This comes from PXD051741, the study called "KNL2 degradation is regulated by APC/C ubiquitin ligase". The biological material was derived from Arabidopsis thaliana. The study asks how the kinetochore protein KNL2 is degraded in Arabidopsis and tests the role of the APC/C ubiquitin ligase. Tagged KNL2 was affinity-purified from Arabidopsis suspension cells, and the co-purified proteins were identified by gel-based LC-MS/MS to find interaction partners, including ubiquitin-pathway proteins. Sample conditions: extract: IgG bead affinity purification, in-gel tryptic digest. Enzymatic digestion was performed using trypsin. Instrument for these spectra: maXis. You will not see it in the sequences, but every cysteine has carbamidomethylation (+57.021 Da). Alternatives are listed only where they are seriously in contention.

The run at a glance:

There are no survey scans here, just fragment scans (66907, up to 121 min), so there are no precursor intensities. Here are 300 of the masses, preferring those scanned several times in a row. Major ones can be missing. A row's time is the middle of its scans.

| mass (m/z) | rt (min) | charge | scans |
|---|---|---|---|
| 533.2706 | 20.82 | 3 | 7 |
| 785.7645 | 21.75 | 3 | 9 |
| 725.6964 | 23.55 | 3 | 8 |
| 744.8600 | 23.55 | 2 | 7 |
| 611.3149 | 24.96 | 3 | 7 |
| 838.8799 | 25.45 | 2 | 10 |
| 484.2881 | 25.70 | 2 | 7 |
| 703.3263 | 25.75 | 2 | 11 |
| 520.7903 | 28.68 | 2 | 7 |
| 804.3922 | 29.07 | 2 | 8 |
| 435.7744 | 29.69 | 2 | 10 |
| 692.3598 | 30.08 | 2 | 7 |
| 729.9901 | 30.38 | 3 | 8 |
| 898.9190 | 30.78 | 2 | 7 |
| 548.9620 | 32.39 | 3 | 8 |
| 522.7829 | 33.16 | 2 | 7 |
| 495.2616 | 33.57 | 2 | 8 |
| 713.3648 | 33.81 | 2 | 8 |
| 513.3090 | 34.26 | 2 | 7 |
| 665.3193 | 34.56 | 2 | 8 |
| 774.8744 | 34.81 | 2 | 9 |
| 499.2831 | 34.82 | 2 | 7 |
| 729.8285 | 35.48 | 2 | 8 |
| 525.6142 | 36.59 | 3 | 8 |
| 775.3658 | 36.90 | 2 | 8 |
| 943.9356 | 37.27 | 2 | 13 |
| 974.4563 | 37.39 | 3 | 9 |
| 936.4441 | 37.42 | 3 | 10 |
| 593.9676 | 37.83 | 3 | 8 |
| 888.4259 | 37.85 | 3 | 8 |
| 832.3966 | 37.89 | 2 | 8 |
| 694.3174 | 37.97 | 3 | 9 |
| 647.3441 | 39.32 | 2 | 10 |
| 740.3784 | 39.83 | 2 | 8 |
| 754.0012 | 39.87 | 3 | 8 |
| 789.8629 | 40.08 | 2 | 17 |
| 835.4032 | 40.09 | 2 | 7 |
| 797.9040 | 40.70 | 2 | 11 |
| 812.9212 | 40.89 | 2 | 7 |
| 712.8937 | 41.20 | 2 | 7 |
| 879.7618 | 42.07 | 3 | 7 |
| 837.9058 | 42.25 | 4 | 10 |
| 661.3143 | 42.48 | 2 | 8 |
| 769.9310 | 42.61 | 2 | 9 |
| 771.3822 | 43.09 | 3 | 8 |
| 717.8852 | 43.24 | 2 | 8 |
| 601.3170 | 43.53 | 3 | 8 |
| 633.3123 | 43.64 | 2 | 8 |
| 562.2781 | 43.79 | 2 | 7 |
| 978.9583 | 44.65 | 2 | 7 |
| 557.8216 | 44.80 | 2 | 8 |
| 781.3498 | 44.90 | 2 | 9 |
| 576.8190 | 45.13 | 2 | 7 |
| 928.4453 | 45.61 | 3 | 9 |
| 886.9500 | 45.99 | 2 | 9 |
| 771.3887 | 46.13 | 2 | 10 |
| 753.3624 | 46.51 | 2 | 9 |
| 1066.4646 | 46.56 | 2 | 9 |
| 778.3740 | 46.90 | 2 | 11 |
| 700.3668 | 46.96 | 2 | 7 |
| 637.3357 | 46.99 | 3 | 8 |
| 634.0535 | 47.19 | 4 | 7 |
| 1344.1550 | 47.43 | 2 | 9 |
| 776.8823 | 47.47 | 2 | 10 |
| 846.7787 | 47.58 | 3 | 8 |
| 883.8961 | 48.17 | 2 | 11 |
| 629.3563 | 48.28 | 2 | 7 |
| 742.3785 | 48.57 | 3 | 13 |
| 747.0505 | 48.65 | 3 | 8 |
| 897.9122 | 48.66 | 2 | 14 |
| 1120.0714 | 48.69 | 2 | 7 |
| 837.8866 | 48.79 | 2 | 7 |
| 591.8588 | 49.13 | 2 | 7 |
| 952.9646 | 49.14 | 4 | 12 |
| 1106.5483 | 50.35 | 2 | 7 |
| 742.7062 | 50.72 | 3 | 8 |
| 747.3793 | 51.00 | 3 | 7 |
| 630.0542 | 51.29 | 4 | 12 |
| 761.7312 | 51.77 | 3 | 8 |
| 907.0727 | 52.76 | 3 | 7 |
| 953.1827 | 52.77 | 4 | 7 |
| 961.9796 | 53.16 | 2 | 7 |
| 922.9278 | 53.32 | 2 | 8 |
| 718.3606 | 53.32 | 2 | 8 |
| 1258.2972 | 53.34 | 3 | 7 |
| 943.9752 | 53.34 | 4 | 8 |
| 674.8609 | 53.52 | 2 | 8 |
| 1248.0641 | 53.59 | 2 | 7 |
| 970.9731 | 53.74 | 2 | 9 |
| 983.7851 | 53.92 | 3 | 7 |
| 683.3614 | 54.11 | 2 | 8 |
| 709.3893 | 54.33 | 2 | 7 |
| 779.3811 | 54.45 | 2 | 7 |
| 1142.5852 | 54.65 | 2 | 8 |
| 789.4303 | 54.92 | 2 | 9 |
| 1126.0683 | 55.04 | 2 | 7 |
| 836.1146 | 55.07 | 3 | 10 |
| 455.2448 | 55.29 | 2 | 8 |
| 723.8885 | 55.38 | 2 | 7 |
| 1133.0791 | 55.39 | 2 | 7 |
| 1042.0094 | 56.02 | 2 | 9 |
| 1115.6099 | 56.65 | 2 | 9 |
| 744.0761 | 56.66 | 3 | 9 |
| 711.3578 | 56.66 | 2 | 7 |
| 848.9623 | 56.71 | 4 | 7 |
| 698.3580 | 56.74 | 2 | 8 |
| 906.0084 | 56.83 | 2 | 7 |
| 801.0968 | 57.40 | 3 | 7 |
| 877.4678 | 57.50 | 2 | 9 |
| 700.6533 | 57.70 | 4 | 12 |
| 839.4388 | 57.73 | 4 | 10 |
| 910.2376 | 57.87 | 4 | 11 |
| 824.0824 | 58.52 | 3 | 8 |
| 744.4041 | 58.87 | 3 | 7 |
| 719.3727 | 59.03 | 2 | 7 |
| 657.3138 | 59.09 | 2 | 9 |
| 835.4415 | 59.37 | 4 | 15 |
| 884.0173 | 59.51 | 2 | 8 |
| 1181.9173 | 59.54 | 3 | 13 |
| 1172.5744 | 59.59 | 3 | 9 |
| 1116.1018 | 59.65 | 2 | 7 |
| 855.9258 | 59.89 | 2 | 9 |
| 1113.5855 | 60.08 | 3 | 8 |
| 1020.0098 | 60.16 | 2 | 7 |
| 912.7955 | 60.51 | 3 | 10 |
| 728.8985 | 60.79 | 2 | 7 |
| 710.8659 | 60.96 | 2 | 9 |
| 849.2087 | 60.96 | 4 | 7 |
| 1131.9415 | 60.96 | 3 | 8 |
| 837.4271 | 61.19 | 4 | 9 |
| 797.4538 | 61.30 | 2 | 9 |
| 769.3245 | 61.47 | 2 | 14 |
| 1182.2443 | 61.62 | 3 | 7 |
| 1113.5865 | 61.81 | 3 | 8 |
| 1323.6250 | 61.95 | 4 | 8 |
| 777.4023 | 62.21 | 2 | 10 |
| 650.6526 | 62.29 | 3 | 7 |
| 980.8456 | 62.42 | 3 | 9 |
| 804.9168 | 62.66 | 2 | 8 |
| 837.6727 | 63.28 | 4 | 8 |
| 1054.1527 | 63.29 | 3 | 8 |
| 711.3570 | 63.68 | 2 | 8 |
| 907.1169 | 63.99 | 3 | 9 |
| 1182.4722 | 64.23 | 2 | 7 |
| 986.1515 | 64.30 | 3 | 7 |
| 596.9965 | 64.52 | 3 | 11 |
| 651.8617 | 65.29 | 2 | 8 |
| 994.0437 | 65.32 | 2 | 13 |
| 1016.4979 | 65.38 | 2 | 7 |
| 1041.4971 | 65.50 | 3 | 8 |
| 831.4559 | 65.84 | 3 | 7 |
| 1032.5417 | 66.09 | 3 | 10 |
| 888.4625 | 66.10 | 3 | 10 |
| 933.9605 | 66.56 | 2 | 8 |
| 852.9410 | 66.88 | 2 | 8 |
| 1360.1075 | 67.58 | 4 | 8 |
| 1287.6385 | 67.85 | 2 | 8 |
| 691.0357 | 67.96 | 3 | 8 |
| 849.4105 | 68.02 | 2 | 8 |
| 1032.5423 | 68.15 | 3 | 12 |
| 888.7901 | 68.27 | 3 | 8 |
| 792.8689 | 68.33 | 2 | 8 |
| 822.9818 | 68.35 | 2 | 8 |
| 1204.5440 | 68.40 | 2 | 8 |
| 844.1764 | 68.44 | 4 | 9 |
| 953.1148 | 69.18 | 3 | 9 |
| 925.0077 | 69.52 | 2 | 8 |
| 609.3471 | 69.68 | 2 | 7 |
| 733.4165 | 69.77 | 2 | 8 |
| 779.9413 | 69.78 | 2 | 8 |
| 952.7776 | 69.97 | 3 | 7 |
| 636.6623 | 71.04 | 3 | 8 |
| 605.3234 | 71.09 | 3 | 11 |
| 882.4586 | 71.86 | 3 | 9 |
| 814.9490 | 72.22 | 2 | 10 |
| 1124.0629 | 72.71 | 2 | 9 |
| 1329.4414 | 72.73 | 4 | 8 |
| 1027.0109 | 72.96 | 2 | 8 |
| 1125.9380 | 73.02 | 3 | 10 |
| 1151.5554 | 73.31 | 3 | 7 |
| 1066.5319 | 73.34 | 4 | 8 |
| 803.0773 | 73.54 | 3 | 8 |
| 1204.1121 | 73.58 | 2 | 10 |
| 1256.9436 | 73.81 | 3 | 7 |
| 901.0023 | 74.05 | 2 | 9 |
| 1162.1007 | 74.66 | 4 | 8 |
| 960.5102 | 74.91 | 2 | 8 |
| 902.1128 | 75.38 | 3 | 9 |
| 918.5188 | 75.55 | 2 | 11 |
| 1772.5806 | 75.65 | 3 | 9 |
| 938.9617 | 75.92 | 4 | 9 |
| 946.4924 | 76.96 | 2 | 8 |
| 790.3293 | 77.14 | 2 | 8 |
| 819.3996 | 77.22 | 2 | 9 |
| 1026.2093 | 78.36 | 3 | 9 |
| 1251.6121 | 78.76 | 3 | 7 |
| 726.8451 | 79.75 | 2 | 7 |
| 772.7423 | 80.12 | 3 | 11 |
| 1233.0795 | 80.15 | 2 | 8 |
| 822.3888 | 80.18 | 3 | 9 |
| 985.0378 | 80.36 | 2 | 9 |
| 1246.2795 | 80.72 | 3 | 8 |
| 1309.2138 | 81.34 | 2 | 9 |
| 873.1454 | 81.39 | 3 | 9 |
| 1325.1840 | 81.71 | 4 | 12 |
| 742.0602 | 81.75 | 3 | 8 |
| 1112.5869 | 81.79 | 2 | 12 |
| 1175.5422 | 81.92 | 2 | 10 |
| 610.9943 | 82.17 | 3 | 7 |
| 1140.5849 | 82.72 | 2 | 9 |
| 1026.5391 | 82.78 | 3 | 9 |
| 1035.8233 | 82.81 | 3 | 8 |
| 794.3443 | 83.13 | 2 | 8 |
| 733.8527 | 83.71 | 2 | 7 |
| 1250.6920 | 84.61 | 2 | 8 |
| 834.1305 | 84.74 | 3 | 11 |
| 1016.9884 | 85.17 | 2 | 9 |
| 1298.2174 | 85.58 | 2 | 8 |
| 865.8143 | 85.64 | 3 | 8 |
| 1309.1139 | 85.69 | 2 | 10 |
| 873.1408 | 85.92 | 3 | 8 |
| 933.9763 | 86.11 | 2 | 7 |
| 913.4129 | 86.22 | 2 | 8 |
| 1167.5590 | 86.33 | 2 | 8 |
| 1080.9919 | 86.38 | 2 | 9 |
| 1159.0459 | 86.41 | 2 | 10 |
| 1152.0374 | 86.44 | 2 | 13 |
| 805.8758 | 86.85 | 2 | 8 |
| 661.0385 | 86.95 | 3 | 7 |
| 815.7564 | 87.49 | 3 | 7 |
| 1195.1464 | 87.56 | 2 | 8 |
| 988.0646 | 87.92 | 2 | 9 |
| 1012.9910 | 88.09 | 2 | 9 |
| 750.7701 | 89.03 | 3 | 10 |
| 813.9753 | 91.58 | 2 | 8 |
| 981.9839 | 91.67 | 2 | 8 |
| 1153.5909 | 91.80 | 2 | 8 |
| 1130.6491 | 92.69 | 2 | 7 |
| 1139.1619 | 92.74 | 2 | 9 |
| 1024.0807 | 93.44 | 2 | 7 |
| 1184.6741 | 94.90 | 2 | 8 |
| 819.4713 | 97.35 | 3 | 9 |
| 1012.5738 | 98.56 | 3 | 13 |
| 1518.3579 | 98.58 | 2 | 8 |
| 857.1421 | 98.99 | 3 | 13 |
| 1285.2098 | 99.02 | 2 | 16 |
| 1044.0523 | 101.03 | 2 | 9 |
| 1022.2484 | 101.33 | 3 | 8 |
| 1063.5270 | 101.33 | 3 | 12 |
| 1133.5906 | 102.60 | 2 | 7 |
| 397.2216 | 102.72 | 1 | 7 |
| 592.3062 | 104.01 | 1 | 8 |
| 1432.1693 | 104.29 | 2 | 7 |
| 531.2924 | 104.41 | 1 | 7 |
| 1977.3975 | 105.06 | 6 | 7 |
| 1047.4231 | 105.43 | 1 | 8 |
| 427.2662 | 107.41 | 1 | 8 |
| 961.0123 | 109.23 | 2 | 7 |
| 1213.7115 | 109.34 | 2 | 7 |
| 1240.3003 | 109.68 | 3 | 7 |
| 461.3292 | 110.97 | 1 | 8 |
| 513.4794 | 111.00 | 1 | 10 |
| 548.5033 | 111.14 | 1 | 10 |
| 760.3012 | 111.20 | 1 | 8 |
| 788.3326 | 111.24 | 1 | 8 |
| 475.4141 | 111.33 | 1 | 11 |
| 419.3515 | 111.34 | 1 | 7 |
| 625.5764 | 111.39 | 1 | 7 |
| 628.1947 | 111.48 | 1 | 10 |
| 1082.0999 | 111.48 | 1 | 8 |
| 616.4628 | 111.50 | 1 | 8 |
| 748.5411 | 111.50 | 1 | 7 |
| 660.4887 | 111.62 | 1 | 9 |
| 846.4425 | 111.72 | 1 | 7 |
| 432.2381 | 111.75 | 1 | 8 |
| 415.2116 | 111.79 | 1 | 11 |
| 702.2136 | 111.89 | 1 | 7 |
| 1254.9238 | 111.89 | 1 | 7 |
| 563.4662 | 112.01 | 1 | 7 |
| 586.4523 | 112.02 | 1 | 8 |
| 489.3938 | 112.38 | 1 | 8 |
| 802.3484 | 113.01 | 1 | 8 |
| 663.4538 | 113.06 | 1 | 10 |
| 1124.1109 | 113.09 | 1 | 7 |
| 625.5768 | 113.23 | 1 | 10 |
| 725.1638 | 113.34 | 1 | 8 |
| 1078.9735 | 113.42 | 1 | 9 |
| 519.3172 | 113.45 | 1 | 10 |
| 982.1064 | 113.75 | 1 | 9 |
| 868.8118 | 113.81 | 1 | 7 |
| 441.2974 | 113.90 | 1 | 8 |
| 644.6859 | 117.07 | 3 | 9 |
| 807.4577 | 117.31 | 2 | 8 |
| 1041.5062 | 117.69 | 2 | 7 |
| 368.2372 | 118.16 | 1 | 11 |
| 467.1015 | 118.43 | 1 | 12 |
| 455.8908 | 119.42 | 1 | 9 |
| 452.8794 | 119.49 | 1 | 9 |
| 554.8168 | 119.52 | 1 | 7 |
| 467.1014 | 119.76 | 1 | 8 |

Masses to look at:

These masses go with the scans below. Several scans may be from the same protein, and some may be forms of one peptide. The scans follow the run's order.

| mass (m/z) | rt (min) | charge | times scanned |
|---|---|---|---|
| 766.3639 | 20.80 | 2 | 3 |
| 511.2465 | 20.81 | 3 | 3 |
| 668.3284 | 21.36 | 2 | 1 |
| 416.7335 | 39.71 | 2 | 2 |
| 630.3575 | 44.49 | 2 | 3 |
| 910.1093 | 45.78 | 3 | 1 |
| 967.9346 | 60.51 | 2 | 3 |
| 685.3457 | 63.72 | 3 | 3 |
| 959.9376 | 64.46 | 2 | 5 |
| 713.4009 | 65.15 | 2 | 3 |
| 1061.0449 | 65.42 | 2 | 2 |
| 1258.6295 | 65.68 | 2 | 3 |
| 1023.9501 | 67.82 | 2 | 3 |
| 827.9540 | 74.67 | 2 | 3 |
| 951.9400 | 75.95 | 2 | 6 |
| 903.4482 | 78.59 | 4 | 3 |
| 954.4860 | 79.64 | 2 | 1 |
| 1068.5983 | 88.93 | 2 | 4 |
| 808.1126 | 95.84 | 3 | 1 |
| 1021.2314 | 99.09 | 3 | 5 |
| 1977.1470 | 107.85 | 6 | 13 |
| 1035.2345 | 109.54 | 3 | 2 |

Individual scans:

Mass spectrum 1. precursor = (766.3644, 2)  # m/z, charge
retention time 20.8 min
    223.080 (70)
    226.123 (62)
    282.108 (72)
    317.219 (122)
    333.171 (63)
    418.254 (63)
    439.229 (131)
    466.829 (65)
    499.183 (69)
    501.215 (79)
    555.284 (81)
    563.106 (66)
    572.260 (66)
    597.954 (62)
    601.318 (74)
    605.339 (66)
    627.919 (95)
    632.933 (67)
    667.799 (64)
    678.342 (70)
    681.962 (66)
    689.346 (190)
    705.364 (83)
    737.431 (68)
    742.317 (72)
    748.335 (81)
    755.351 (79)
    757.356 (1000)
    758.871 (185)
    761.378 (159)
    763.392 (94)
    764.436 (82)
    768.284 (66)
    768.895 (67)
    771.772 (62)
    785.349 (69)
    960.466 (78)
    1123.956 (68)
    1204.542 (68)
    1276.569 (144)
Interpreted peaks: 317.219 y3, 689.346 y7, 960.466 y10, 1204.542 y12, 572.260 b5, 439.229 b4-H2O, 757.356 prec-H2O++
Peptide call: QKAEDEAAGEADGLK - highly likely, 90%
From: Calnexin homolog 2 (At5g07340, Q38798)

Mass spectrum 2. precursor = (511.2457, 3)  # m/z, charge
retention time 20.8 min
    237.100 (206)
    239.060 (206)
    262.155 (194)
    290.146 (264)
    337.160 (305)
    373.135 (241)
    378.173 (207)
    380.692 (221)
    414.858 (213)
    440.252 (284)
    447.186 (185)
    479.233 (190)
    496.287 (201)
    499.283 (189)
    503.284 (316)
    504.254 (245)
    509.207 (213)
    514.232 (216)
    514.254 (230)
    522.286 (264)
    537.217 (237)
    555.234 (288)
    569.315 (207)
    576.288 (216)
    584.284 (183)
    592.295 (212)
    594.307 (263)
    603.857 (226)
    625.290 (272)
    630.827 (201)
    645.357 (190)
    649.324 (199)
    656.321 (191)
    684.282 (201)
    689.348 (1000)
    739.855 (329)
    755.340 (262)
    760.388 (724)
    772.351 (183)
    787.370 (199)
Interpreted peaks: 503.284 y5, 689.348 y7, 760.388 y8, 380.692 y8++, 772.351 b7, 555.234 b5-NH3, 684.282 b6-NH3, 373.135 int(GEAD)
Peptide call: QKAEDEAAGEADGLK - about even, 60%
From: Calnexin homolog 2 (At5g07340, Q38798), if the peptide is right

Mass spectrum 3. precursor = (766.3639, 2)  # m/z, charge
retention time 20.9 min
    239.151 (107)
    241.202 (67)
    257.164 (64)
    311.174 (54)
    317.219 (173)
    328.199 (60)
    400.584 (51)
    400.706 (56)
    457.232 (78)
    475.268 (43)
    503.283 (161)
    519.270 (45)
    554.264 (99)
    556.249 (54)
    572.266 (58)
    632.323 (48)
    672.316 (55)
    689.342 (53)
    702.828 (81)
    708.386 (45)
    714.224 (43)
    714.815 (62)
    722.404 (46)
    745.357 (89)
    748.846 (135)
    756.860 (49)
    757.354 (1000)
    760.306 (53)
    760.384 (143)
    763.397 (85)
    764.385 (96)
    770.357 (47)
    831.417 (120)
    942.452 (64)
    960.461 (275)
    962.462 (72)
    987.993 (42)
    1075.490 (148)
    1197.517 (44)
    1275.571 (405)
Same precursor as scan 1 and at about the same time. Shared peaks include scan 1's b5, y3, y7 and y10.
Interpreted peaks: 317.219 y3, 503.283 y5, 632.323 y6, 689.342 y7, 760.384 y8, 831.417 y9, 960.461 y10, 1075.490 y11, 1275.571 y13, 257.164 b2, 328.199 b3, 457.232 b4, 572.266 b5, 672.316 y7-NH3, 942.452 y10-H2O, 239.151 b2-H2O, 311.174 b3-NH3, 554.264 b5-H2O, 1197.517 b12-H2O, 757.354 prec-H2O++
Peptide call: QKAEDEAAGEADGLK - almost certain, 99%
From: Calnexin homolog 2 (At5g07340, Q38798)

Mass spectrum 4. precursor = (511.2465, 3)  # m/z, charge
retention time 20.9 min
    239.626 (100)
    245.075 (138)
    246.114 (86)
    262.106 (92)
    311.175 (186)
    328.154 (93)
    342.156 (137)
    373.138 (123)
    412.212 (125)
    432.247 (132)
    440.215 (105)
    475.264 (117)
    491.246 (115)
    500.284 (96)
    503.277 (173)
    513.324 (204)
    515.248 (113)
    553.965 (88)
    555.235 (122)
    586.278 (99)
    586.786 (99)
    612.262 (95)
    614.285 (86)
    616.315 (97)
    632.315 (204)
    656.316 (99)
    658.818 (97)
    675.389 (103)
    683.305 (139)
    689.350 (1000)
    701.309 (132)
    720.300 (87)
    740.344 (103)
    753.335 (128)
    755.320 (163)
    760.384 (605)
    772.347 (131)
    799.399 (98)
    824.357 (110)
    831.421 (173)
Same neutral mass as scan 3, at another charge and at about the same time. Recurring here: that scan's y5, y6, y7, y8 and y9.
Interpreted peaks: 432.247 y4, 503.277 y5, 632.315 y6, 689.350 y7, 760.384 y8, 831.421 y9, 701.309 b6, 772.347 b7, 311.175 b3-NH3, 440.215 b4-NH3, 555.235 b5-NH3, 683.305 b6-H2O, 342.156 b6-H2O++, 755.320 b7-NH3, 245.075 int(ED), 373.138 int(GEAD)
Peptide call: QKAEDEAAGEADGLK - highly likely, 90%
From: Calnexin homolog 2 (At5g07340, Q38798)

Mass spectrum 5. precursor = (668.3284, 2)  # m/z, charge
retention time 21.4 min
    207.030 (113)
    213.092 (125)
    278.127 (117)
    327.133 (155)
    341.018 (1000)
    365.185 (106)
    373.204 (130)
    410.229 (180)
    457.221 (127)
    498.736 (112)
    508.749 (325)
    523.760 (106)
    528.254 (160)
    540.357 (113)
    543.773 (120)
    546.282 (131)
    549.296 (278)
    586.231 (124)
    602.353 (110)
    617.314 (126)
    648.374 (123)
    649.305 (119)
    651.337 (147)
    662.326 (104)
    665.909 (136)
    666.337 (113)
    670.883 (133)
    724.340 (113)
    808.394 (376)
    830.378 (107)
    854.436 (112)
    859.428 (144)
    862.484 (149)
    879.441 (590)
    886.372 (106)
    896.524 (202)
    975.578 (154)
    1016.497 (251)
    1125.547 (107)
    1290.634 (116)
Interpreted peaks: 549.296 y5, 648.374 y6, 808.394 y7, 879.441 y8, 1016.497 y9, 508.749 y9++, 457.221 b4, 528.254 b5
Peptide call: GYVHACVTSVSR - highly likely, 90%
From: Probable clathrin assembly protein At4g32285 (At4g32285, Q8S9J8)

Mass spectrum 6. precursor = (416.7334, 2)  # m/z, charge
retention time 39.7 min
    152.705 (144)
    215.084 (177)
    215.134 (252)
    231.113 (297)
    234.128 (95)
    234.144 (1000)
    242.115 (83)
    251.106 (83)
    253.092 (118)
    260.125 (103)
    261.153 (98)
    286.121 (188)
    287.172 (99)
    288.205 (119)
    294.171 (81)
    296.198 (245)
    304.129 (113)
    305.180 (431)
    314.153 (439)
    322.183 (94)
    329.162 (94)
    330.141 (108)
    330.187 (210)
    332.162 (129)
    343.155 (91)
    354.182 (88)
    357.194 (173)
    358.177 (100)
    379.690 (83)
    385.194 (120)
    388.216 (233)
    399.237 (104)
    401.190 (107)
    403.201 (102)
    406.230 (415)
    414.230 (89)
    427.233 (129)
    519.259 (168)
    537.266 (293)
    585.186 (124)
Interpreted peaks: 234.144 y2, 305.180 y3, 406.230 y4, 537.266 y5, 296.198 b3, 427.233 b4, 287.172 y3-H2O, 388.216 y4-H2O, 519.259 y5-H2O, 242.115 int(TAS-H2O), 260.125 int(TAS), 286.121 int(MTA-H2O), 304.129 int(MTA), 314.153 int(VMT-H2O), 332.162 int(VMT), 403.201 int(VMTA)
Peptide call: PVVMTASK - highly likely, 90%
From: Serine/threonine-protein phosphatase 2A 65 kDa regulatory subunit A beta isoform (PP2AA2, Q38950)

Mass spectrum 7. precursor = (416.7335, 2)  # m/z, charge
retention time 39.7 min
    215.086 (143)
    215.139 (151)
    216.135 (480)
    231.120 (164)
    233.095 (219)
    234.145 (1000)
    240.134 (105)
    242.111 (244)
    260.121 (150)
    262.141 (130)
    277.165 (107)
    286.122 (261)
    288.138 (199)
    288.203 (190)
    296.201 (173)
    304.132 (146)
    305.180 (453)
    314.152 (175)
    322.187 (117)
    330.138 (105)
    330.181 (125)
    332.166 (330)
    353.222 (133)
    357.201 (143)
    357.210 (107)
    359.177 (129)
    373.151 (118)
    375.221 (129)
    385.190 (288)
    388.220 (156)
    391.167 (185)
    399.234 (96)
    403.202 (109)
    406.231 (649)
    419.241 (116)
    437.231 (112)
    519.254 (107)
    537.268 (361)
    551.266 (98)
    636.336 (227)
Same precursor as scan 6 and at about the same time. The peaks in common include that scan's b3, y2, y3, y4 and y5.
Interpreted peaks: 234.145 y2, 305.180 y3, 406.231 y4, 537.268 y5, 636.336 y6, 296.201 b3, 216.135 y2-H2O, 388.220 y4-H2O, 519.254 y5-H2O, 215.086 int(MT-H2O), 233.095 int(MT), 286.122 int(MTA-H2O), 304.132 int(MTA), 314.152 int(VMT-H2O), 332.166 int(VMT), 391.167 int(MTAS), 403.202 int(VMTA)
Peptide call: PVVMTASK - almost certain, 98%
From: Serine/threonine-protein phosphatase 2A 65 kDa regulatory subunit A beta isoform (PP2AA2, Q38950)

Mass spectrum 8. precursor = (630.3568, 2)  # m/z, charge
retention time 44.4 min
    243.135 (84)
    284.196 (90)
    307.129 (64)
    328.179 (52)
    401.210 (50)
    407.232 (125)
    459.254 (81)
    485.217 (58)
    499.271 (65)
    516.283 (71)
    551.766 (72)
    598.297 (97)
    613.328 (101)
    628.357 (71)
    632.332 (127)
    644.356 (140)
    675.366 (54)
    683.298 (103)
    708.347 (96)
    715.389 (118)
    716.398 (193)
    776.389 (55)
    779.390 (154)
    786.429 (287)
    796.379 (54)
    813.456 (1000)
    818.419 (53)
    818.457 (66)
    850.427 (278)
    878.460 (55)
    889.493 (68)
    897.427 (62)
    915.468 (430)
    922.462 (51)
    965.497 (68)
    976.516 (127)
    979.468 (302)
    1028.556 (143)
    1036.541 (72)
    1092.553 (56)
Interpreted peaks: 516.283 y4, 716.398 y6, 813.456 y7, 407.232 y7++, 976.516 y8, 284.196 b3, 613.328 b6-H2O
Peptide call: GILYPSINNIR - more likely than not, 65%
From: NAD-dependent malic enzyme 2, mitochondrial (NAD-ME2, Q8L7K9), if the peptide is right

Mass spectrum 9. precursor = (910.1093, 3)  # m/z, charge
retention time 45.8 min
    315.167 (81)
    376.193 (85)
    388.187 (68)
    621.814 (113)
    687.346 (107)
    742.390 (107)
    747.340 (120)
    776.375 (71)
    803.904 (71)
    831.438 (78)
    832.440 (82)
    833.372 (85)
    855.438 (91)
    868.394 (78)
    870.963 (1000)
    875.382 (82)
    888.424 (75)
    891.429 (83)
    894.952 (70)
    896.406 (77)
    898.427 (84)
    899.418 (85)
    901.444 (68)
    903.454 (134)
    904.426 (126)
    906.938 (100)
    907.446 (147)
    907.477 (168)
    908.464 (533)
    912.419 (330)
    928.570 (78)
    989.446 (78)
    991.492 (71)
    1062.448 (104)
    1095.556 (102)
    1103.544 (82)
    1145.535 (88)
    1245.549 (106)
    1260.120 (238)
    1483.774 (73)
Interpreted peaks: 376.193 y3, 747.340 y6, 875.382 y7, 989.446 y8, 1245.549 y10, 1095.556 b10, 621.814 b11++, 1483.774 b13, 742.390 b13++, 991.492 b17++, 1103.544 b19-H2O++, 904.426 prec-NH3+++, 315.167 int(VQS)
Peptide call: AVQSPHFLSQFLQQQNQQNESNR - highly likely, 90%
From: Heat stress transcription factor A-1d (HSFA1D, Q9LQM7)

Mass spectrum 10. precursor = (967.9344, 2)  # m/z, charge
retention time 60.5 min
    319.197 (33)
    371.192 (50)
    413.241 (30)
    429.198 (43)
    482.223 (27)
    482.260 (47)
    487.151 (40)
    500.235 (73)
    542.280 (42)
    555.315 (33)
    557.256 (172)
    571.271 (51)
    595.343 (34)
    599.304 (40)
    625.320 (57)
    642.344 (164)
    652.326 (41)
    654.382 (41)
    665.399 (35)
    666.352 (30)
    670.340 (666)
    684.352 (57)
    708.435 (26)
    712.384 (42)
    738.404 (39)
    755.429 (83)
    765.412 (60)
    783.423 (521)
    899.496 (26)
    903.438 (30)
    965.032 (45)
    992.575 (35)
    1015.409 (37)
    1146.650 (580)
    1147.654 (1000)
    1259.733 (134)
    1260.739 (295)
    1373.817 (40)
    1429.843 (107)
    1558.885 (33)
Interpreted peaks: 487.151 y4, 1015.409 y9, 903.438 b8-NH3
Peptide call: FFANQALQSIDNVM[+15.9949]M[+15.9949]SS - about even, 60%
From: Serine/threonine-protein phosphatase 2A 65 kDa regulatory subunit A beta isoform (PP2AA2, Q38950), if the peptide is right

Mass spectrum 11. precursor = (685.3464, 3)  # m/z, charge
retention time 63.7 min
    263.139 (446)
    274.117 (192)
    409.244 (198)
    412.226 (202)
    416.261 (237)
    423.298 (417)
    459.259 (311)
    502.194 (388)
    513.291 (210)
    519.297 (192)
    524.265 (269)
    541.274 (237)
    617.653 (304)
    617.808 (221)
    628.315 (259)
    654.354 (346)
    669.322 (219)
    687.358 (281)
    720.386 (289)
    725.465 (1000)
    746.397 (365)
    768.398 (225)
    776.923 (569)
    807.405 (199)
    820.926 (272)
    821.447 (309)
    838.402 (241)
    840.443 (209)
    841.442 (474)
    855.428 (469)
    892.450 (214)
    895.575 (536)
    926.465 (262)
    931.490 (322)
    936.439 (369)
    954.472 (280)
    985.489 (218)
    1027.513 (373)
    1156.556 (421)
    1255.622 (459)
Interpreted peaks: 412.226 y3, 541.274 y4, 654.354 y5, 768.398 y6, 855.428 y7, 926.465 y8, 1156.556 y10, 1255.622 y11, 628.315 y11++, 720.386 y13++, 776.923 y14++, 841.442 y15++, 502.194 b4, 1027.513 b9, 954.472 b17++, 838.402 y7-NH3
Peptide call: ADWELALVETASNLEHQK - almost certain, 99%
From: Probable clathrin assembly protein At4g32285 (At4g32285, Q8S9J8)

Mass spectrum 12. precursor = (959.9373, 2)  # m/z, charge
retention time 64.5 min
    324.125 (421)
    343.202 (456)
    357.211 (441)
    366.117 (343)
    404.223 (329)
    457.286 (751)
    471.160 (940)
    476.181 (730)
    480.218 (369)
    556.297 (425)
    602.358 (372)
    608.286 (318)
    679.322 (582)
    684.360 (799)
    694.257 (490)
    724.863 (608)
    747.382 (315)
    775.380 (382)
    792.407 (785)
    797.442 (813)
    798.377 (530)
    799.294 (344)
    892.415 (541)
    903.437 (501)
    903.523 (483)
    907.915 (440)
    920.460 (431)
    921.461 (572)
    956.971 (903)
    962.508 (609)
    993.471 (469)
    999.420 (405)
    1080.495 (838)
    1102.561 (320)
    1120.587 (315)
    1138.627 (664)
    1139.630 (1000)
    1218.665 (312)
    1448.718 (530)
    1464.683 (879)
Interpreted peaks: 324.125 y3, 471.160 y4, 799.294 y7, 999.420 y9, 480.218 b4, 608.286 b5, 679.322 b6, 792.407 b7, 920.460 b8, 1120.587 b10, 1448.718 b13, 775.380 b7-NH3, 903.437 b8-NH3, 1102.561 b10-H2O, 366.117 int(M[+15.9949]MS), 476.181 int(DNVM[+15.9949])
Peptide call: FFANQALQSIDNVM[+15.9949]MSS - highly likely, 85%; else FFANQALQSIDNVMM[+15.9949]SS - less likely, 10%
The fragments leave the site open.
From: Serine/threonine-protein phosphatase 2A 65 kDa regulatory subunit A beta isoform (PP2AA2, Q38950)

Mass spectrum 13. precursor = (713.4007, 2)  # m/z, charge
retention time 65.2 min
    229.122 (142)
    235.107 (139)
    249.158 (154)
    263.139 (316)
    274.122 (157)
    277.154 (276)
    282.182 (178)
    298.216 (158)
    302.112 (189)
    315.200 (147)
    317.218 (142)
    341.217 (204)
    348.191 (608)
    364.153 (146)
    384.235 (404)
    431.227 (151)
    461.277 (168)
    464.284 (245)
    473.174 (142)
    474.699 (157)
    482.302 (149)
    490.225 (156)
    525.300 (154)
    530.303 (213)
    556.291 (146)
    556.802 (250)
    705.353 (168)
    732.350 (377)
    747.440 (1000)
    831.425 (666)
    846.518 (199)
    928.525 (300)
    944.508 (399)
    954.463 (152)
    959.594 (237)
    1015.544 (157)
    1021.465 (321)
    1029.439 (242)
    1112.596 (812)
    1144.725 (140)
Interpreted peaks: 490.225 y4, 732.350 y6, 831.425 y7, 944.508 y8, 1015.544 y9, 1112.596 y10, 556.802 y10++, 482.302 b5, 464.284 b5-H2O, 282.182 int(LPA)
Peptide call: SLLPAIVELAEDR - almost certain, 99%
From: Serine/threonine-protein phosphatase 2A 65 kDa regulatory subunit A beta isoform (PP2AA2, Q38950) (or a close relative)

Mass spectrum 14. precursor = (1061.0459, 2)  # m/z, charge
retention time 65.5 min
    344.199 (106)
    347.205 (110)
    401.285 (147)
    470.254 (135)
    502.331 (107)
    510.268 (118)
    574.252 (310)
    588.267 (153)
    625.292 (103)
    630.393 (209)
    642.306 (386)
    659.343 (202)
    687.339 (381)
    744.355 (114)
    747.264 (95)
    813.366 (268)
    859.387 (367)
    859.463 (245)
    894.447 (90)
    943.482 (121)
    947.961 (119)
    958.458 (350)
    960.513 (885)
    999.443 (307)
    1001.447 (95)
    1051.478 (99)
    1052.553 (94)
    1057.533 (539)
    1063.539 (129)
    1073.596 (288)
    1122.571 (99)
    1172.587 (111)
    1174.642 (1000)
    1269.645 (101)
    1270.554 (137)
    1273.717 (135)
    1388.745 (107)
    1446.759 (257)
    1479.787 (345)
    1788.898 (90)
Interpreted peaks: 347.205 y3, 510.268 y4, 1122.571 y9, 1269.645 y10, 1479.787 y12, 947.961 y16++, 470.254 b4, 642.306 b6, 625.292 b6-NH3, 1052.553 prec-NH3++
Peptide call: LLNEGDPLFQEEILYATR - highly likely, 90%
From: Probable clathrin assembly protein At4g32285 (At4g32285, Q8S9J8)

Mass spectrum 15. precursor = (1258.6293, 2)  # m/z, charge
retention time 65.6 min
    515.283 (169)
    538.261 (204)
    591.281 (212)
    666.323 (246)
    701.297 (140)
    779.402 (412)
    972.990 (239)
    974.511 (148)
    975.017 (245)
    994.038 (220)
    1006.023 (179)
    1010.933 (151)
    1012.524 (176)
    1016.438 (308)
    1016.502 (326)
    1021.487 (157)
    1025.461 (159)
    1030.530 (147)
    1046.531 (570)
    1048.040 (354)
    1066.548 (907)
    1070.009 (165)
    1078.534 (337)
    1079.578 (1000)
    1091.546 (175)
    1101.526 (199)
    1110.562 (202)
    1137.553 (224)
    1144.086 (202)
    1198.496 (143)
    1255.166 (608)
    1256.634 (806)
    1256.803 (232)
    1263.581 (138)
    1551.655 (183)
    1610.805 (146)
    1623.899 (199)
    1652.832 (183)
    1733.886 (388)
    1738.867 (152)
Interpreted peaks: 538.261 y4, 666.323 y5, 779.402 y6, 972.990 y17++, 1030.530 y18++, 1137.553 y20++, 701.297 b6, 1025.461 b9
Peptide call: ELDVDEPLNLNEGTVVLQYEAR - highly likely, 90%
From: Calnexin homolog 2 (At5g07340, Q38798)

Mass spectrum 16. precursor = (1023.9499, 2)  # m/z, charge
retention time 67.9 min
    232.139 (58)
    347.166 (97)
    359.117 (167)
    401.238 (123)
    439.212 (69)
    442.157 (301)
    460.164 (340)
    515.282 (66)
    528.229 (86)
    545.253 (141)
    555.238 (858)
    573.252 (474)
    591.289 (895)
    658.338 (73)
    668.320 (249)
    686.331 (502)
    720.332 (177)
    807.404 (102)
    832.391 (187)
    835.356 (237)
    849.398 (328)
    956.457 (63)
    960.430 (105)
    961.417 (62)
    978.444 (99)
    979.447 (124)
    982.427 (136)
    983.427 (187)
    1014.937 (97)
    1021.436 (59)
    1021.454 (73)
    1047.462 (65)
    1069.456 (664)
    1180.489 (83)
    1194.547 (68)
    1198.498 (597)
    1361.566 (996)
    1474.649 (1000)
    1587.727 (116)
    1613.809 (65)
Interpreted peaks: 232.139 y2, 347.166 y3, 591.289 y5, 720.332 y6, 835.356 y7, 982.427 y8, 1069.456 y9, 1198.498 y10, 1361.566 y11, 1474.649 y12, 1587.727 y13, 359.117 b3, 460.164 b4, 573.252 b5, 686.331 b6, 849.398 b7, 978.444 b8, 1180.489 y10-H2O, 442.157 b4-H2O, 555.238 b5-H2O, 668.320 b6-H2O, 960.430 b8-H2O, 961.417 b8-NH3, 1047.462 b9-H2O, 1194.547 b10-H2O, 545.253 a5, 658.338 a6, 1014.937 prec-H2O++
Peptide call: DDQTILYESFDEPFDGR - almost certain, 99%
From: Calnexin homolog 2 (At5g07340, Q38798)

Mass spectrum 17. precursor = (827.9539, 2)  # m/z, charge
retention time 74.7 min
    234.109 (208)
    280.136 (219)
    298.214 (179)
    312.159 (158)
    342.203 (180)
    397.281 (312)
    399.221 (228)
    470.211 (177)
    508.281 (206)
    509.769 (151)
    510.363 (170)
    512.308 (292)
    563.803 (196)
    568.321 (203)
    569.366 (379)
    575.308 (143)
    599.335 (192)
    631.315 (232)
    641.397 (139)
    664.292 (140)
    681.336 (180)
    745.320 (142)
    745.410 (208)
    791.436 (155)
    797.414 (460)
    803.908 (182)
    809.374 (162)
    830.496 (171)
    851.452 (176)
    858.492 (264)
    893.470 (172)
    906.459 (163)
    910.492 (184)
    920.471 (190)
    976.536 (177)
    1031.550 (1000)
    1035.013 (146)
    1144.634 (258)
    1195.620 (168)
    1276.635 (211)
Interpreted peaks: 234.109 y2, 575.308 y5, 745.410 y7, 858.492 y8, 797.414 b7, 910.492 b8, 1195.620 b11, 893.470 b8-NH3, 342.203 int(IDL), 399.221 int(IGID)
Peptide call: LDQVNQVIGIDLLSQ - highly likely, 85%
From: Serine/threonine-protein phosphatase 2A 65 kDa regulatory subunit A beta isoform (PP2AA2, Q38950) (or a close relative)

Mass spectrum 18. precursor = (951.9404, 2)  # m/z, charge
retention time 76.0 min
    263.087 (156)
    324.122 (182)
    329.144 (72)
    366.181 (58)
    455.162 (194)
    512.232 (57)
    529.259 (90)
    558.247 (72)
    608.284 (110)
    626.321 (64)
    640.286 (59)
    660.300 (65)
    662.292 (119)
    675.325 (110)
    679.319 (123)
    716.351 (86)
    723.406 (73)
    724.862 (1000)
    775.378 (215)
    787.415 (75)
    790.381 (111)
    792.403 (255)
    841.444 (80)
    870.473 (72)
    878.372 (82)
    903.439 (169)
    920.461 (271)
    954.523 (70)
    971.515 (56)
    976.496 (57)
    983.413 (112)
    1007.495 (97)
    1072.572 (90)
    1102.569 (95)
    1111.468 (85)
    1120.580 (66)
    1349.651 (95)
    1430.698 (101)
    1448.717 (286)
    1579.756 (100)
Compared with scan 12, this peptide measures about 15.99 Da lighter. Shared peaks include that scan's b5, b6, b7, b8, b10, b13 and y3. Moved by the same mass: that scan's y4 to 455.162, y9 to 983.413.
Interpreted peaks: 324.122 y3, 455.162 y4, 983.413 y9, 1111.468 y10, 366.181 b3, 608.284 b5, 679.319 b6, 792.403 b7, 920.461 b8, 1007.495 b9, 1120.580 b10, 1349.651 b12, 1448.717 b13, 1579.756 b14, 878.372 y8-H2O, 662.292 b6-NH3, 775.378 b7-NH3, 903.439 b8-NH3, 1102.569 b10-H2O, 1430.698 b13-H2O, 263.087 int(MM), 329.144 int(DNV)
Peptide call: FFANQALQSIDNVMMSS - almost certain, 99%
From: Serine/threonine-protein phosphatase 2A 65 kDa regulatory subunit A beta isoform (PP2AA2, Q38950)

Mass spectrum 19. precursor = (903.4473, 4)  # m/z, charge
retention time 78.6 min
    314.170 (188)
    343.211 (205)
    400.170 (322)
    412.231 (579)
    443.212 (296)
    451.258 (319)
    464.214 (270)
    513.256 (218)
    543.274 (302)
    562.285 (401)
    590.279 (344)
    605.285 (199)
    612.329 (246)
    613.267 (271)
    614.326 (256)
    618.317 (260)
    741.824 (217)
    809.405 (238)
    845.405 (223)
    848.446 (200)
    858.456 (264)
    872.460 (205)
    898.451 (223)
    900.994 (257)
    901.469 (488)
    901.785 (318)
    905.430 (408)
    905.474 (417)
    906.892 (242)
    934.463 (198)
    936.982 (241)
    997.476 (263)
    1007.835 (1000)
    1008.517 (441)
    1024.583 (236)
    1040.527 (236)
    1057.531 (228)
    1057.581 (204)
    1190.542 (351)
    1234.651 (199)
Interpreted peaks: 451.258 y3, 614.326 y4, 848.446 y6, 936.982 y15++, 1007.835 y25+++, 314.170 b3, 443.212 b4, 590.279 b5, 562.285 a5
Peptide call: LAEEFGPEWAMQHIVPQVLEMVNNPHYLYR - about even, 60%
From: Serine/threonine-protein phosphatase 2A 65 kDa regulatory subunit A beta isoform (PP2AA2, Q38950), if the peptide is right

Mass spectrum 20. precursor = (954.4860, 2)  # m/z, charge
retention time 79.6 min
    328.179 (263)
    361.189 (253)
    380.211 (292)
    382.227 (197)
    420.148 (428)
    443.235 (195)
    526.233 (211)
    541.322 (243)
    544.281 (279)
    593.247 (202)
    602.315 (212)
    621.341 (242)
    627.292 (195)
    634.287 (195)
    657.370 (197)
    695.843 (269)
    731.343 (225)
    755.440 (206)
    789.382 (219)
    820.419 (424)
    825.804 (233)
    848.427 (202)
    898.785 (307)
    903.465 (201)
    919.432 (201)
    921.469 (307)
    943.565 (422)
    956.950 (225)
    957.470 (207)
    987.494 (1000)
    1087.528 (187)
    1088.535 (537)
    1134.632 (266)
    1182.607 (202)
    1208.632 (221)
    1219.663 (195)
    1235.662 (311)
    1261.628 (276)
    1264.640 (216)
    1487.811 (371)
Interpreted peaks: 789.382 y7, 987.494 y9, 1088.535 y10, 544.281 b5, 657.370 b6, 820.419 b7, 921.469 b8, 1487.811 b14, 903.465 b8-H2O
Peptide call: DFAPIIYTPTVGLVCQN - more likely than not, 75%
From: NAD-dependent malic enzyme 2, mitochondrial (NAD-ME2, Q8L7K9), if the peptide is right

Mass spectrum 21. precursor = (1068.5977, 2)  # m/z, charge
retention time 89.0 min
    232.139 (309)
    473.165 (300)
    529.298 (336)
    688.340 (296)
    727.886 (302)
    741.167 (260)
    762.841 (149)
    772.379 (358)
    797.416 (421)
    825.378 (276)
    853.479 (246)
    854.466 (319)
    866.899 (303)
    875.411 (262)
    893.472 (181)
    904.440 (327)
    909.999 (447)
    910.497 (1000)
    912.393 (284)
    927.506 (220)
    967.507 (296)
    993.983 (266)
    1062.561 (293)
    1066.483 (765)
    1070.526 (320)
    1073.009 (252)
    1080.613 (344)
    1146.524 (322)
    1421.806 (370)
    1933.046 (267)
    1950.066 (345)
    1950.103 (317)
Interpreted peaks: 797.416 b7, 910.497 b8, 967.507 b9, 1080.613 b10, 1421.806 b13, 1950.103 b18, 893.472 b8-NH3, 1933.046 b18-NH3
Peptide call: LDQVNQVIGIDLLSQSLLPA - more likely than not, 70%
From: Serine/threonine-protein phosphatase 2A 65 kDa regulatory subunit A beta isoform (PP2AA2, Q38950) (or a close relative), if the peptide is right

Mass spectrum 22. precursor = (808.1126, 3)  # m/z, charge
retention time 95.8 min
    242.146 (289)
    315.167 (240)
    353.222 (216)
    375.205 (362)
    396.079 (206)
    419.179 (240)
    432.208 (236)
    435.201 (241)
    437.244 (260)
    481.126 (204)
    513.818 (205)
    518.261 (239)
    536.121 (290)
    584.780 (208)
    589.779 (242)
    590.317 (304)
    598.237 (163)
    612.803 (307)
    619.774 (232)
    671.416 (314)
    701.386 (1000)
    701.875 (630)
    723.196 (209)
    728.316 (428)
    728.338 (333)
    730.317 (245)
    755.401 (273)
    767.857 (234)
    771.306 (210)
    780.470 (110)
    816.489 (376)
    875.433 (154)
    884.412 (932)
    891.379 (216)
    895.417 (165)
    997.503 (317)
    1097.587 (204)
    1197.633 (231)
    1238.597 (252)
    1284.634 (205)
Interpreted peaks: 728.316 y6, 884.412 y8, 997.503 y9, 755.401 y14++, 816.489 b7
Peptide call: LAIIEYIPLLASQLGVGFFDDK - about even, 60%
From: Serine/threonine-protein phosphatase 2A 65 kDa regulatory subunit A beta isoform (PP2AA2, Q38950), if the peptide is right

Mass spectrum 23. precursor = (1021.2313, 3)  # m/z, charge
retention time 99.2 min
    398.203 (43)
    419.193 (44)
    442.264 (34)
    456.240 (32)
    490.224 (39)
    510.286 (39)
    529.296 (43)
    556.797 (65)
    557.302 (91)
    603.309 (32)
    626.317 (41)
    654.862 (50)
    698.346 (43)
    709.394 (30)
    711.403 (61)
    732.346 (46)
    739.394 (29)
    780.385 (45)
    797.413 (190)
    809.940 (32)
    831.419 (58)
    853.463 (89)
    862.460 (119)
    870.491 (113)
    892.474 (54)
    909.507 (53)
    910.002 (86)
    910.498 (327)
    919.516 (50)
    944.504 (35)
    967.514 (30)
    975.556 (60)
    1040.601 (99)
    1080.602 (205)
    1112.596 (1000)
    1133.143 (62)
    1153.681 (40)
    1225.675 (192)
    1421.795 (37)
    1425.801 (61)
Relative to scan 13, the neutral mass is about 1635.89 Da heavier. Shared peaks include scan 13's y4, y6, y7, y8, y10 and y10++.
Interpreted peaks: 419.193 y3, 490.224 y4, 603.309 y5, 732.346 y6, 831.419 y7, 944.504 y8, 1112.596 y10, 556.797 y10++, 1225.675 y11, 1425.801 y13, 1133.143 y21++, 456.240 b4, 698.346 b6, 797.413 b7, 910.498 b8, 967.514 b9, 1080.602 b10, 1421.795 b13, 780.385 b7-NH3, 442.264 int(LLSQ)
Peptide call: LDQVNQVIGIDLLSQSLLPAIVELAEDR - almost certain, 99%
From: Serine/threonine-protein phosphatase 2A 65 kDa regulatory subunit A beta isoform (PP2AA2, Q38950) (or a close relative)

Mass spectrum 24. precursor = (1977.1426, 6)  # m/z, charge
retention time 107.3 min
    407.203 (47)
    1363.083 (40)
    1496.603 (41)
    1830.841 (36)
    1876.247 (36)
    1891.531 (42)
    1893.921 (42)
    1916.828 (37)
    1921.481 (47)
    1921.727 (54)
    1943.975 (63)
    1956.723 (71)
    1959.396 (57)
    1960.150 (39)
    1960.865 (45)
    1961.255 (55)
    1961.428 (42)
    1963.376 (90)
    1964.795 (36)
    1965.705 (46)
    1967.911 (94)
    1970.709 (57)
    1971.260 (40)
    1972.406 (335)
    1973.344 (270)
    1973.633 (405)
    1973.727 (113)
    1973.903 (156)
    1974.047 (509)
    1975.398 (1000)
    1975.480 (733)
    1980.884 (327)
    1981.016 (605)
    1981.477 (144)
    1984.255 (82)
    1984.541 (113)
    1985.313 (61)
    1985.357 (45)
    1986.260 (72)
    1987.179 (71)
Interpreted peaks: none
Peptide call: no peptide assigned

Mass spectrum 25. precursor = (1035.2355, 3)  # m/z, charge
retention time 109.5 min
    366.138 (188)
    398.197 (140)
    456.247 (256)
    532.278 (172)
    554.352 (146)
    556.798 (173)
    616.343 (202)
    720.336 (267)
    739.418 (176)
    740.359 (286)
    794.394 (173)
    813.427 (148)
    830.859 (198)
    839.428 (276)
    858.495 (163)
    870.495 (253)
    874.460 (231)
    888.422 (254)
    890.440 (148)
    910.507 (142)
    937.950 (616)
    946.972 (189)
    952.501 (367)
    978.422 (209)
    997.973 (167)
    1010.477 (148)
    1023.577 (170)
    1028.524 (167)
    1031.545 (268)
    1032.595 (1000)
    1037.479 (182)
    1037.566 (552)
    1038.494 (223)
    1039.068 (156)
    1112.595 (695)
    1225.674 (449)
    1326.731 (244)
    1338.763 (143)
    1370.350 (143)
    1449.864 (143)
Interpreted peaks: 1112.595 y10, 556.798 y10++, 1225.674 y11, 1338.763 y12, 740.359 b6, 839.428 b7, 952.501 b8, 1039.068 y19-H2O++
Peptide call: [+42.0106]-LDQVNQVIGIDLLSQSLLPAIVELAEDR - less likely, 35%
From: Serine/threonine-protein phosphatase 2A 65 kDa regulatory subunit A beta isoform (PP2AA2, Q38950) (or a close relative), if the peptide is right

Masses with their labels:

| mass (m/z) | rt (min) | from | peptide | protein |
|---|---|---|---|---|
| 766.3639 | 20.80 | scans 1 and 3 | QKAEDEAAGEADGLK | At5g07340 |
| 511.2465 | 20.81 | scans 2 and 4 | QKAEDEAAGEADGLK | At5g07340 |
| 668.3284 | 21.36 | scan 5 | GYVHACVTSVSR | At4g32285 |
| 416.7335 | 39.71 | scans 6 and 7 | PVVMTASK | PP2AA2 |
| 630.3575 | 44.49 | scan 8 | GILYPSINNIR (uncertain) | NAD-ME2, if the peptide is right |
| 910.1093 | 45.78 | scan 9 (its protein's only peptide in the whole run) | AVQSPHFLSQFLQQQNQQNESNR | HSFA1D (rests on one peptide) |
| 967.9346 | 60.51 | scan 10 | FFANQALQSIDNVM[+15.9949]M[+15.9949]SS (uncertain) | PP2AA2, if the peptide is right |
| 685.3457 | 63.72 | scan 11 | ADWELALVETASNLEHQK | At4g32285 |
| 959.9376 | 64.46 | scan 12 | FFANQALQSIDNVM[+15.9949]MSS (site uncertain) | PP2AA2 |
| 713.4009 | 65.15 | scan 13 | SLLPAIVELAEDR | PP2AA2 (or a close relative) |
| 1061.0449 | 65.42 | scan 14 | LLNEGDPLFQEEILYATR | At4g32285 |
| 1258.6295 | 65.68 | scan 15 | ELDVDEPLNLNEGTVVLQYEAR | At5g07340 |
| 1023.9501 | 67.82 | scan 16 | DDQTILYESFDEPFDGR | At5g07340 |
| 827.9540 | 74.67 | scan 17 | LDQVNQVIGIDLLSQ | PP2AA2 (or a close relative) |
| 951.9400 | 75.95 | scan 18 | FFANQALQSIDNVMMSS | PP2AA2 |
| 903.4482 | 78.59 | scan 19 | LAEEFGPEWAMQHIVPQVLEMVNNPHYLYR (uncertain) | PP2AA2, if the peptide is right |
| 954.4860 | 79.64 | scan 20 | DFAPIIYTPTVGLVCQN (uncertain) | NAD-ME2, if the peptide is right |
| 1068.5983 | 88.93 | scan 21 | LDQVNQVIGIDLLSQSLLPA (uncertain) | PP2AA2 (or a close relative), if the peptide is right |
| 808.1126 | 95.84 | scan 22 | LAIIEYIPLLASQLGVGFFDDK (uncertain) | PP2AA2, if the peptide is right |
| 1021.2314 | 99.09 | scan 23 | LDQVNQVIGIDLLSQSLLPAIVELAEDR | PP2AA2 (or a close relative) |
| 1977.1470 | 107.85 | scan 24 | no label | - |
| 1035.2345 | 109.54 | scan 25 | [+42.0106]-LDQVNQVIGIDLLSQSLLPAIVELAEDR (only a guess) | PP2AA2 (or a close relative), if the peptide is right |

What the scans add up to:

- Scans 1, 3, 4, 15 and 16: 3 peptides of Calnexin homolog 2 (At5g07340, Q38798). These scans cover residues 26-42, 82-103 and 414-428 of its 532 residues. Scan 2 may belong here too.
- Scans 5, 11 and 14: 3 peptides of Probable clathrin assembly protein At4g32285 (At4g32285, Q8S9J8). These scans cover residues 63-74, 95-112 and 472-489 of its 635 residues.
- Scans 6, 7, 12, 13, 17, 18 and 23: 5 peptides of Serine/threonine-protein phosphatase 2A 65 kDa regulatory subunit A beta isoform (PP2AA2, Q38950). These scans cover residues 382-409, 517-524 and 571-587 of its 587 residues. 3 of the peptides could also come from a close relative. Scans 10, 19, 21, 22 and 25 may belong here too.